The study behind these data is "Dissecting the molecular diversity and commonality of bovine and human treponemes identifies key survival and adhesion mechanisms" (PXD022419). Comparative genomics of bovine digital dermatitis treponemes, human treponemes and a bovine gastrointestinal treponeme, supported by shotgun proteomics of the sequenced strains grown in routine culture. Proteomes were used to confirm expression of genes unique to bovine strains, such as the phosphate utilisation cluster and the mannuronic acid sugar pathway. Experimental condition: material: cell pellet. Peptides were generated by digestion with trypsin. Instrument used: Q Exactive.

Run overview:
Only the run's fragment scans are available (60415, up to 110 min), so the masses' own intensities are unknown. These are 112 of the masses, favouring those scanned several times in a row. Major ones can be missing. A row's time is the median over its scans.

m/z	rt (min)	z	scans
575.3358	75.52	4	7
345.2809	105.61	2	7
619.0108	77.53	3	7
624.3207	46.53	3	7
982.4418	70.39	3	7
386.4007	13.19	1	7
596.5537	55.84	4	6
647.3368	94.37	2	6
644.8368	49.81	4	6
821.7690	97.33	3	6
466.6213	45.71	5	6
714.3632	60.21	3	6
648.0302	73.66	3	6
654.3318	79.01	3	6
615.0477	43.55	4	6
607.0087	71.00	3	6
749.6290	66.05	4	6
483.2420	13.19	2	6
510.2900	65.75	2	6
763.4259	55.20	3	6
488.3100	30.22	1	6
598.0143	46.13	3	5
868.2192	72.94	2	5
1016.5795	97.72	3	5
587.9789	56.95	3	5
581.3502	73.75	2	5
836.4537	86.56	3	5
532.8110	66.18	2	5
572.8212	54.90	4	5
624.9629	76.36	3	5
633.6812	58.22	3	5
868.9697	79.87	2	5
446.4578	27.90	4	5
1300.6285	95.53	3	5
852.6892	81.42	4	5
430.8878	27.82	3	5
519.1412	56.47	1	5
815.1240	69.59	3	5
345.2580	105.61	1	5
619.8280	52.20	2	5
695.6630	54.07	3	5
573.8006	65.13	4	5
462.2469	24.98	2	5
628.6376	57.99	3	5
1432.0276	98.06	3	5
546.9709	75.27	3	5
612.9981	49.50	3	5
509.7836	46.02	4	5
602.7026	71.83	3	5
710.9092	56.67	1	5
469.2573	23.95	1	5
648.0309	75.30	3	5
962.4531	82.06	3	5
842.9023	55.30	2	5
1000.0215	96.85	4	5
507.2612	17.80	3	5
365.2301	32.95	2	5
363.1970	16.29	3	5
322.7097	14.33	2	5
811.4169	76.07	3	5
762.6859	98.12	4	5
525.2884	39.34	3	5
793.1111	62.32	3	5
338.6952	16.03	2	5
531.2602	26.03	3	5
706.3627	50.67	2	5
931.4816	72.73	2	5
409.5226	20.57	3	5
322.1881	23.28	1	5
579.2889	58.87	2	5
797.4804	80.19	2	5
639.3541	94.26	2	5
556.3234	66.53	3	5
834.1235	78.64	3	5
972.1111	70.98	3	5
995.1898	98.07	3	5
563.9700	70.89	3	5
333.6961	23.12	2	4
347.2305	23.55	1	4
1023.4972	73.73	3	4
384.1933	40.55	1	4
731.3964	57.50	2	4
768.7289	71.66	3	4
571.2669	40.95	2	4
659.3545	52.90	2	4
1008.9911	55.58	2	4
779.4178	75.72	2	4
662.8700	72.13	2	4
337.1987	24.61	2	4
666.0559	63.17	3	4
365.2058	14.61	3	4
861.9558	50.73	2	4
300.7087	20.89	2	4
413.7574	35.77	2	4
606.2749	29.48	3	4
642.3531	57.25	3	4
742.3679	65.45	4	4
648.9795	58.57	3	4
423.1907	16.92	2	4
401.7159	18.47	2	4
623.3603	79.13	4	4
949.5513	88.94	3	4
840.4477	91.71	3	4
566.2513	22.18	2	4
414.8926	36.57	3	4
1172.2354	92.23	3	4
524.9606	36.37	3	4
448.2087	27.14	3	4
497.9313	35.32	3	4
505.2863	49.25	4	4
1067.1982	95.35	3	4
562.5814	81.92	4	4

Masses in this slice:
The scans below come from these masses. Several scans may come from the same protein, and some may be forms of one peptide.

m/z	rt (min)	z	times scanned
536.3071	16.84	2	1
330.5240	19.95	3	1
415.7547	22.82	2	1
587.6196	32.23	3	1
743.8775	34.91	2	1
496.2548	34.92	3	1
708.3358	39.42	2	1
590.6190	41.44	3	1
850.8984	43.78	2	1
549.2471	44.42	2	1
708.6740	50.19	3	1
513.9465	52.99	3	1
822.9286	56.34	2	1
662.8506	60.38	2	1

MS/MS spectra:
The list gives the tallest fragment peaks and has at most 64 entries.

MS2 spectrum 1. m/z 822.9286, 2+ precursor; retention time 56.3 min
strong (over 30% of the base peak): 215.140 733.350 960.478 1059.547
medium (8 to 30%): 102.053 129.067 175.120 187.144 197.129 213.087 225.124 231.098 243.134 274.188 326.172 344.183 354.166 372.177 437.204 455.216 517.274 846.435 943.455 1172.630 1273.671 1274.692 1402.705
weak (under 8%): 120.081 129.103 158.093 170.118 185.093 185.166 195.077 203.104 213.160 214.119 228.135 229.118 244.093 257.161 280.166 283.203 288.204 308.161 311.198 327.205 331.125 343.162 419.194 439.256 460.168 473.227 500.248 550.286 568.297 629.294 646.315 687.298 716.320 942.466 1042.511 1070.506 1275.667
Candidate: EIETLVNLSENEVR
Confidence in the match: very high
Protein: Transcription termination/antitermination protein NusA (nusA, A0A0B7GWF1, Treponema phagedenis)
Interpreted peaks:
175.12,y(1)
274.19,y(2)
517.27,y(4)
646.32,y(5)
733.35,y(6)
846.44,y(7)
960.48,y(8)
1059.55,y(9)
1172.63,y(10)
1273.67,y(11)
243.13,b(2)
372.18,b(3)
473.23,b(4)
158.09,y(1)-NH3
257.16,y(2)-NH3
500.25,y(4)-NH3
629.29,y(5)-NH3
716.32,y(6)-NH3
942.47,y(8)-H2O
943.46,y(8)-NH3
1042.51,y(9)-NH3
225.12,b(2)-H2O
354.17,b(3)-H2O
455.22,b(4)-H2O
568.30,b(5)-H2O
102.05,a(1)
215.14,a(2)
344.18,a(3)
185.17,int LV-CO
203.10,int ET-CO
213.09,int ET-H2O
213.16,int LV
214.12,int VN
228.14,int NL
229.12,int EV
231.10,int ET
244.09,int EN
327.21,int LVN
331.13,int SEN
343.16,int NEV
460.17,int SENE

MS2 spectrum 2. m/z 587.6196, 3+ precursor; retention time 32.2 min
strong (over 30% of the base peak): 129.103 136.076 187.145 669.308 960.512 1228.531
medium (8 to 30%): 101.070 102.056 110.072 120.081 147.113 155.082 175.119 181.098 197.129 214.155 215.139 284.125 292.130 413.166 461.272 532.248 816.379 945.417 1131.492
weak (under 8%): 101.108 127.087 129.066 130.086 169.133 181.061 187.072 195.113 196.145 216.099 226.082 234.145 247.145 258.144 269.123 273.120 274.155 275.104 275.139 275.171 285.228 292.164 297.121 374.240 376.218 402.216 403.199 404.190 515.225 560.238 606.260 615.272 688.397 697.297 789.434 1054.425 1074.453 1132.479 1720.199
Candidate: KYQIPGEEFHQNDR
Confidence in the match: very high
Protein: Transcription termination/antitermination protein NusA (nusA, A0A0B7GWF1, Treponema phagedenis)
Interpreted peaks:
175.12,y(1)
404.19,y(3)
532.25,y(4)
669.31,y(5)
816.38,y(6)
945.42,y(7)
1074.45,y(8)
1131.49,y(9)
1228.53,y(10)
292.16,b(2)
273.12,y(2)-NH3
515.23,y(4)-NH3
606.26,y(10)-NH3++
274.16,b(2)-H2O
275.14,b(2)-NH3
402.22,b(3)-H2O
403.20,b(3)-NH3
101.11,a(1)
127.09,int PG-CO
155.08,int PG
187.07,int GE
284.13,int PGE
292.13,int YQ
413.17,int PGEE
560.24,int PGEEF
697.30,int PGEEFH
101.07,immonium Q
102.06,immonium E
110.07,immonium H
120.08,immonium F
136.08,immonium Y

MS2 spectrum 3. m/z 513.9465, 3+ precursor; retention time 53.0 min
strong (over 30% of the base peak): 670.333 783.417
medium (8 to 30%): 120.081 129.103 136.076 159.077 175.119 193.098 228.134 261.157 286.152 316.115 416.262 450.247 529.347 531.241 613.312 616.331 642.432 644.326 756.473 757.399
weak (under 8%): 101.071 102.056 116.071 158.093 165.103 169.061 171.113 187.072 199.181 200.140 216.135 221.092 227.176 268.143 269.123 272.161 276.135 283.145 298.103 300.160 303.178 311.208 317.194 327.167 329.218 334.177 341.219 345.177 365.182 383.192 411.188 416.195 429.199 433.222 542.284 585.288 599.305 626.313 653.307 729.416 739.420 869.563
Candidate: SKEGEIIIGYFQR
Confidence in the match: very high
Protein: Transcription termination/antitermination protein NusA (nusA, A0A0B7GWF1, Treponema phagedenis)
Interpreted peaks:
175.12,y(1)
303.18,y(2)
450.25,y(3)
613.31,y(4)
670.33,y(5)
783.42,y(6)
216.14,b(2)
345.18,b(3)
531.24,b(5)
644.33,b(6)
158.09,y(1)-NH3
286.15,y(2)-NH3
433.22,y(3)-NH3
653.31,y(5)-NH3
327.17,b(3)-H2O
626.31,b(6)-H2O
616.33,a(6)
169.06,int EG-H2O
171.11,int IG
187.07,int EG
193.10,int GY-CO
199.18,int II-CO
221.09,int GY
227.18,int II
276.14,int FQ
298.10,int EGE-H2O
316.12,int EGE
334.18,int IGY
429.20,int EGEI
101.07,immonium Q
102.06,immonium E
120.08,immonium F
136.08,immonium Y
Apparently also in the isolation window: SALNLLVAAR, charge 2, m/z 514.32; its peaks: b(2) 159.08, b(3) 272.16, y(3) 317.19, y(4) 416.26, y(5) 529.35, y(6) 642.43, y(7) 756.47, y(8) 869.56

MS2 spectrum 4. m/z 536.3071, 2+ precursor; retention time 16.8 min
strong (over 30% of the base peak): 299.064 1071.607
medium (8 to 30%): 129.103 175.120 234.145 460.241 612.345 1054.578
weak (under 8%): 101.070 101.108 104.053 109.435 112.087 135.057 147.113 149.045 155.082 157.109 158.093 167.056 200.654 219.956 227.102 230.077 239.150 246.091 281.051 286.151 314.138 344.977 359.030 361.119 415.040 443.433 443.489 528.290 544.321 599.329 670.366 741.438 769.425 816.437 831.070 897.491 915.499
Candidate: RGSVQAAVQR
Confidence in the match: high
Protein: Transcription termination/antitermination protein NusA (nusA, A0A0B7GWF1, Treponema phagedenis)
Interpreted peaks:
175.12,y(1)
544.32,y(5)
915.50,y(9)
528.29,b(5)
599.33,b(6)
670.37,b(7)
769.43,b(8)
897.49,b(9)
157.11,y(1)-H2O
158.09,y(1)-NH3
286.15,y(2)-NH3
741.44,a(8)
1071.61,parent
101.07,immonium Q
112.09,immonium R-NH3

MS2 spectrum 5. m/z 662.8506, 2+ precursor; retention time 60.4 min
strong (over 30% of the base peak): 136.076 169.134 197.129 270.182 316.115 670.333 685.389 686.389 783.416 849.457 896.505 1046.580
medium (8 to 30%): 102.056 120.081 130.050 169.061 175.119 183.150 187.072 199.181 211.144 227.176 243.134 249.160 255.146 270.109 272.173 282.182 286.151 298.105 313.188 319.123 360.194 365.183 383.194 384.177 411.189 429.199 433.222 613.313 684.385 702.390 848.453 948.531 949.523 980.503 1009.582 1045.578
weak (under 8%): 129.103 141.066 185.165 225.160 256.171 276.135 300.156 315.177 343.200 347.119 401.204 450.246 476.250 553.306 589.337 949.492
Relative to scan 3, the neutral mass is about 215.13 Da lighter. Recurring here: scan 3's y(1), y(3), y(4), y(5) and y(6). Shifted by that mass: scan 3's b(5) to 316.12 (b(3) here), b(6) to 429.20 (b(4) here).
Candidate: EGEIIIGYFQR
Confidence in the match: very high
Protein: Transcription termination/antitermination protein NusA (nusA, A0A0B7GWF1, Treponema phagedenis)
Interpreted peaks:
175.12,y(1)
450.25,y(3)
613.31,y(4)
670.33,y(5)
783.42,y(6)
896.51,y(7)
1009.58,y(8)
187.07,b(2)
316.12,b(3)
429.20,b(4)
286.15,y(2)-NH3
433.22,y(3)-NH3
169.06,b(2)-H2O
298.11,b(3)-H2O
411.19,b(4)-H2O
102.06,a(1)
401.20,a(4)
199.18,int II-CO
227.18,int II
243.13,int EI
276.14,int FQ
300.16,int GEI
120.08,immonium F
136.08,immonium Y

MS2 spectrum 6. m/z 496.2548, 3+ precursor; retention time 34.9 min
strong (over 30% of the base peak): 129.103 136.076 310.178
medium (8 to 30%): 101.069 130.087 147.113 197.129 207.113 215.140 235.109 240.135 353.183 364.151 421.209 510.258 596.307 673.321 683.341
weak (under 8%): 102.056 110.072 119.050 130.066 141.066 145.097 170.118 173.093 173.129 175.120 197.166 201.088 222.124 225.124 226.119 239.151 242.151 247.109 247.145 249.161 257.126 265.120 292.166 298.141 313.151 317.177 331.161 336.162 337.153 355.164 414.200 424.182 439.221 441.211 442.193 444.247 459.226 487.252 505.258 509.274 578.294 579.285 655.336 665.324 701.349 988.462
Candidate: ELQKDSLYAEYK
Confidence in the match: very high
Protein: Transcription termination/antitermination protein NusA (nusA, A0A0B7GWF1, Treponema phagedenis)
Interpreted peaks:
147.11,y(1)
310.18,y(2)
439.22,y(3)
510.26,y(4)
673.32,y(5)
988.46,y(8)
701.35,b(6)
129.10,y(1)-H2O
130.09,y(1)-NH3
292.17,y(2)-H2O
421.21,y(3)-H2O
225.12,b(2)-H2O
353.18,b(3)-H2O
596.31,b(5)-H2O
683.34,b(6)-H2O
102.06,a(1)
215.14,a(2)
173.09,int AE-CO
201.09,int AE
207.11,int YA-CO
235.11,int YA
242.15,int LQ
313.15,int KDS-H2O
331.16,int KDS
364.15,int YAE
444.25,int KDSL
136.08,immonium Y

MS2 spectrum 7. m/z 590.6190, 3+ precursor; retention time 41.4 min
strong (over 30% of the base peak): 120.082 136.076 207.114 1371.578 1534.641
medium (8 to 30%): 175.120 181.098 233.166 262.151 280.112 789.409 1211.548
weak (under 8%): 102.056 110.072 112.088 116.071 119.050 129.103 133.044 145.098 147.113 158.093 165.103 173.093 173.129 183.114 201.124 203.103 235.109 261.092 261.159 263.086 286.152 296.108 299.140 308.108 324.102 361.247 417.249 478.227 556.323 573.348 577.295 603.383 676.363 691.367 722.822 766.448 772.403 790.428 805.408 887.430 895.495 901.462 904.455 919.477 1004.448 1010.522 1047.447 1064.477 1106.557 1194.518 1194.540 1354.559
Candidate: TEKQFAEMEVVTDSR
Confidence in the match: high
Protein: Transcription termination/antitermination protein NusA (nusA, A0A0B7GWF1, Treponema phagedenis)
Interpreted peaks:
175.12,y(1)
262.15,y(2)
478.23,y(4)
577.30,y(5)
676.36,y(6)
805.41,y(7)
158.09,y(1)-NH3
203.10,a(2)
102.06,immonium E
112.09,immonium R-NH3
120.08,immonium F
Apparently also in the isolation window: AYYC(cam)FC(cam)DSERLER, charge 3, m/z 590.25; its peaks: b(2) 235.11, y(3) 417.25, y(4) 573.35, y(7) 904.46, y(8) 1064.48, y(9) 1211.55, y(10) 1371.58, y(11) 1534.64

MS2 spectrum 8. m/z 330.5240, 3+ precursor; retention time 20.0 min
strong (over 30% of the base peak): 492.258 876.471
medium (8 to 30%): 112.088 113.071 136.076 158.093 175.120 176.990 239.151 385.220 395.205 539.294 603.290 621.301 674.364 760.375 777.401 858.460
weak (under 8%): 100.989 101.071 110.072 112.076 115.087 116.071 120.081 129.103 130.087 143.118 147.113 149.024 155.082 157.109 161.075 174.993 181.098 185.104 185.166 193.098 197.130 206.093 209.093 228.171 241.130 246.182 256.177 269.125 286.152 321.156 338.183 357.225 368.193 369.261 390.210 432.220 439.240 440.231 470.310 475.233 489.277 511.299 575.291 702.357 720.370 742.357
Candidate: IVREPGYR
Confidence in the match: very high
Protein: Transcription termination/antitermination protein NusA (nusA, A0A0B7GWF1, Treponema phagedenis)
Interpreted peaks:
175.12,y(1)
338.18,y(2)
395.21,y(3)
492.26,y(4)
621.30,y(5)
777.40,y(6)
876.47,y(7)
369.26,b(3)
157.11,y(1)-H2O
158.09,y(1)-NH3
321.16,y(2)-NH3
475.23,y(4)-NH3
603.29,y(5)-H2O
760.38,y(6)-NH3
858.46,y(7)-H2O
185.17,a(2)
155.08,int PG
256.18,int VR
286.15,int RE
385.22,int VRE
112.09,immonium R-NH3
136.08,immonium Y

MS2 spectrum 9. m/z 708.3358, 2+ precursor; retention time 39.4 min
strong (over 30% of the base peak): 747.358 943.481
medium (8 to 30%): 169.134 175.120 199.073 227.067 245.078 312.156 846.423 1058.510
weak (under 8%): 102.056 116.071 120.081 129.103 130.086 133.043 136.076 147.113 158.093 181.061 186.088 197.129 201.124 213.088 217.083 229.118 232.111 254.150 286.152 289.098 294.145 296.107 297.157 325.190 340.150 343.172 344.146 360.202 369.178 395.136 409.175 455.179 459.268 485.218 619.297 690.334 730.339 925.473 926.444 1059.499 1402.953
Candidate: EDIDPVGAC(cam)VGQR
Confidence in the match: very high
Protein: Transcription termination/antitermination protein NusA (nusA, A0A0B7GWF1, Treponema phagedenis)
Interpreted peaks:
175.12,y(1)
360.20,y(3)
459.27,y(4)
619.30,y(5)
690.33,y(6)
747.36,y(7)
846.42,y(8)
943.48,y(9)
1058.51,y(10)
245.08,b(2)
158.09,y(1)-NH3
286.15,y(2)-NH3
343.17,y(3)-NH3
730.34,y(7)-NH3
926.44,y(9)-NH3
227.07,b(2)-H2O
340.15,b(3)-H2O
455.18,b(4)-H2O
102.06,a(1)
217.08,a(2)
169.13,int PV-CO
186.09,int GQ
197.13,int PV
201.12,int DI-CO
213.09,int DP
229.12,int DI
254.15,int PVG
289.10,int GAC(cam)
312.16,int DPV
325.19,int PVGA
344.15,int DID
369.18,int DPVG
485.22,int PVGAC(cam)
133.04,immonium C(cam)

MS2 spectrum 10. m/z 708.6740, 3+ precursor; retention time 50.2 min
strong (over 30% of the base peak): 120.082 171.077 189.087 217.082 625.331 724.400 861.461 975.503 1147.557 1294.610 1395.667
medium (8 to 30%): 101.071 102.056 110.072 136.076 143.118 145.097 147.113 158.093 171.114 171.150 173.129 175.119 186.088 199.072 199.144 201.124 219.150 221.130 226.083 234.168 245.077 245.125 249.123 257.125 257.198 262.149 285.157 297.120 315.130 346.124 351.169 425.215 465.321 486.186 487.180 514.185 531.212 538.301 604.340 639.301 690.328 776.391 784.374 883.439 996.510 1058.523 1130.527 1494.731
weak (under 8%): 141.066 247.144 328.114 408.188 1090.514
Candidate: TDENAVVTFGDNHVSIYSR
Confidence in the match: very high
Protein: Transcription termination/antitermination protein NusA (nusA, A0A0B7GWF1, Treponema phagedenis)
Interpreted peaks:
175.12,y(1)
262.15,y(2)
425.22,y(3)
538.30,y(4)
625.33,y(5)
724.40,y(6)
861.46,y(7)
975.50,y(8)
1147.56,y(10)
1294.61,y(11)
1395.67,y(12)
1494.73,y(13)
217.08,b(2)
346.12,b(3)
531.21,b(5)
158.09,y(1)-NH3
245.13,y(2)-NH3
408.19,y(3)-NH3
1130.53,y(10)-NH3
639.30,y(11)-NH3++
199.07,b(2)-H2O
328.11,b(3)-H2O
514.19,b(5)-NH3
189.09,a(2)
143.12,int AV-CO
171.11,int AV
171.15,int VV-CO
173.13,int VT-CO
186.09,int NA
199.14,int VV
201.12,int VT
221.13,int TF-CO
245.08,int DE
249.12,int TF
285.16,int NAV
297.12,int ENA-H2O
315.13,int ENA
102.06,immonium E
110.07,immonium H
120.08,immonium F
136.08,immonium Y

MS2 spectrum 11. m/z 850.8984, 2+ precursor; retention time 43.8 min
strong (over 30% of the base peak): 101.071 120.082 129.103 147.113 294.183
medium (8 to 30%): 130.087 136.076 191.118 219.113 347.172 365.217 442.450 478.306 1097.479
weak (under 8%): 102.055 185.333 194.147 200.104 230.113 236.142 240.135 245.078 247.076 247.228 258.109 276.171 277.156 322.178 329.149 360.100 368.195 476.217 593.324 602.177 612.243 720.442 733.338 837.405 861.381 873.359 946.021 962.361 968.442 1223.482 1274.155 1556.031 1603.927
Candidate: FAQEKEMDEDLAFK
Confidence in the match: very high
Protein: Transcription termination/antitermination protein NusA (nusA, A0A0B7GWF1, Treponema phagedenis)
Interpreted peaks:
147.11,y(1)
294.18,y(2)
365.22,y(3)
478.31,y(4)
593.32,y(5)
837.41,y(7)
968.44,y(8)
1097.48,y(9)
219.11,b(2)
347.17,b(3)
476.22,b(4)
733.34,b(6)
1223.48,b(10)
612.24,b(10)++
129.10,y(1)-H2O
130.09,y(1)-NH3
276.17,y(2)-H2O
277.16,y(2)-NH3
191.12,a(2)
200.10,int AQ
230.11,int QE-CO
245.08,int DE
247.08,int MD
258.11,int QE
329.15,int AQE
101.07,immonium Q
102.06,immonium E
120.08,immonium F

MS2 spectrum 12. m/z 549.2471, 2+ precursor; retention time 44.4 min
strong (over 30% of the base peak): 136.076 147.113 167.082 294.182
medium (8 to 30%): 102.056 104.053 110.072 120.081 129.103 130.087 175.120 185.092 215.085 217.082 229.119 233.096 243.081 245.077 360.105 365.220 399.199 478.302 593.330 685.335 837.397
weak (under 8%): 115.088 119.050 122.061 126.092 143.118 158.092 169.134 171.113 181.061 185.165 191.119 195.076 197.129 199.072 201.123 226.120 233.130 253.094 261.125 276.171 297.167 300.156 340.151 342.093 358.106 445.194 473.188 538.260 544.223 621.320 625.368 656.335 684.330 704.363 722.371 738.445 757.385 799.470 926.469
Relative to scan 11, the neutral mass is about 603.30 Da lighter. Shared peaks include scan 11's y(1), y(2), y(3), y(4), y(5) and y(7).
Candidate: EMDEDLAFK
Confidence in the match: very high
Protein: Transcription termination/antitermination protein NusA (nusA, A0A0B7GWF1, Treponema phagedenis)
Interpreted peaks:
147.11,y(1)
294.18,y(2)
365.22,y(3)
478.30,y(4)
593.33,y(5)
297.17,y(5)++
722.37,y(6)
837.40,y(7)
129.10,y(1)-H2O
130.09,y(1)-NH3
276.17,y(2)-H2O
704.36,y(6)-H2O
243.08,b(2)-H2O
358.11,b(3)-H2O
102.06,a(1)
233.10,a(2)
300.16,int DLA
342.09,int DED-H2O
360.11,int DED
473.19,int DEDL
104.05,immonium M
120.08,immonium F

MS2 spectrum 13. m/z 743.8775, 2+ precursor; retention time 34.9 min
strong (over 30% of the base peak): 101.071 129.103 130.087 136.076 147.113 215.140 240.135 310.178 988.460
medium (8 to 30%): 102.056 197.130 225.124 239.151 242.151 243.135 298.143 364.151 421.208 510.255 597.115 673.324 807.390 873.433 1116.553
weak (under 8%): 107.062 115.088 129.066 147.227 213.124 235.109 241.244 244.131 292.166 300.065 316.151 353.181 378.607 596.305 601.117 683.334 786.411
The same neutral mass as scan 6, at another charge and at about the same time. Shared peaks include that scan's y(1), y(2), y(4), y(5) and y(8).
Candidate: ELQKDSLYAEYK
Confidence in the match: very high
Protein: Transcription termination/antitermination protein NusA (nusA, A0A0B7GWF1, Treponema phagedenis)
Interpreted peaks:
147.11,y(1)
310.18,y(2)
510.26,y(4)
673.32,y(5)
786.41,y(6)
873.43,y(7)
988.46,y(8)
1116.55,y(9)
243.14,b(2)
129.10,y(1)-H2O
130.09,y(1)-NH3
292.17,y(2)-H2O
421.21,y(3)-H2O
225.12,b(2)-H2O
353.18,b(3)-H2O
596.31,b(5)-H2O
683.33,b(6)-H2O
102.06,a(1)
215.14,a(2)
235.11,int YA
242.15,int LQ
244.13,int KD
298.14,int DSL-H2O
316.15,int DSL
364.15,int YAE
101.07,immonium Q
136.08,immonium Y

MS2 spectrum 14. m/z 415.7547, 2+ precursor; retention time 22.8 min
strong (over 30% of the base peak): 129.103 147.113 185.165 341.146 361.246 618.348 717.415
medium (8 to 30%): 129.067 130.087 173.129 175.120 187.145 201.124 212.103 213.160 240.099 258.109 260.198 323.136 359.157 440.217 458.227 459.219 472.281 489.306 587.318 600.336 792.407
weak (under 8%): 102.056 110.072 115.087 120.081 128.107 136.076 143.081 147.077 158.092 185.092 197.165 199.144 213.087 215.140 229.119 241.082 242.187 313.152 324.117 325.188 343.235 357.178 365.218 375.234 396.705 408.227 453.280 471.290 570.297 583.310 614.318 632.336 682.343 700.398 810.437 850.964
Candidate: IVEQTLK
Confidence in the match: very high
Protein: Transcription termination/antitermination protein NusA (nusA, A0A0B7GWF1, Treponema phagedenis)
Interpreted peaks:
147.11,y(1)
260.20,y(2)
361.25,y(3)
489.31,y(4)
618.35,y(5)
717.42,y(6)
213.16,b(2)
129.10,y(1)-H2O
130.09,y(1)-NH3
242.19,y(2)-H2O
343.24,y(3)-H2O
471.29,y(4)-H2O
472.28,y(4)-NH3
600.34,y(5)-H2O
185.17,a(2)
187.15,int TL-CO
201.12,int VE-CO
215.14,int TL
229.12,int VE
240.10,int EQ-H2O
258.11,int EQ
341.15,int EQT-H2O
357.18,int VEQ
359.16,int EQT
458.23,int VEQT
102.06,immonium E

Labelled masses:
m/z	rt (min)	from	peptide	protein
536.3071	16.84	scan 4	RGSVQAAVQR	nusA
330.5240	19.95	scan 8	IVREPGYR	nusA
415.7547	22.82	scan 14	IVEQTLK	nusA
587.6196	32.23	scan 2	KYQIPGEEFHQNDR	nusA
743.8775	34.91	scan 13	ELQKDSLYAEYK	nusA
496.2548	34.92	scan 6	ELQKDSLYAEYK	nusA
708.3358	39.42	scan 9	EDIDPVGAC(cam)VGQR	nusA
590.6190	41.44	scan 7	TEKQFAEMEVVTDSR	nusA
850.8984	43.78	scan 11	FAQEKEMDEDLAFK	nusA
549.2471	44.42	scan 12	EMDEDLAFK	nusA
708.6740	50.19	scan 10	TDENAVVTFGDNHVSIYSR	nusA
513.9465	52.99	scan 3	SKEGEIIIGYFQR	nusA
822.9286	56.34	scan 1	EIETLVNLSENEVR	nusA
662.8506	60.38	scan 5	EGEIIIGYFQR	nusA

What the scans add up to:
- Scans 1, 2, 3, 4, 5, 6, 7, 8, 9, 10, 11, 12, 13 and 14: 13 peptides of Transcription termination/antitermination protein NusA (nusA, A0A0B7GWF1, Treponema phagedenis). These scans cover residues 12-32, 41-59, 102-111, 118-142, 162-175, 224-231, 241-253, 339-353 and 393-406 of its 488 residues.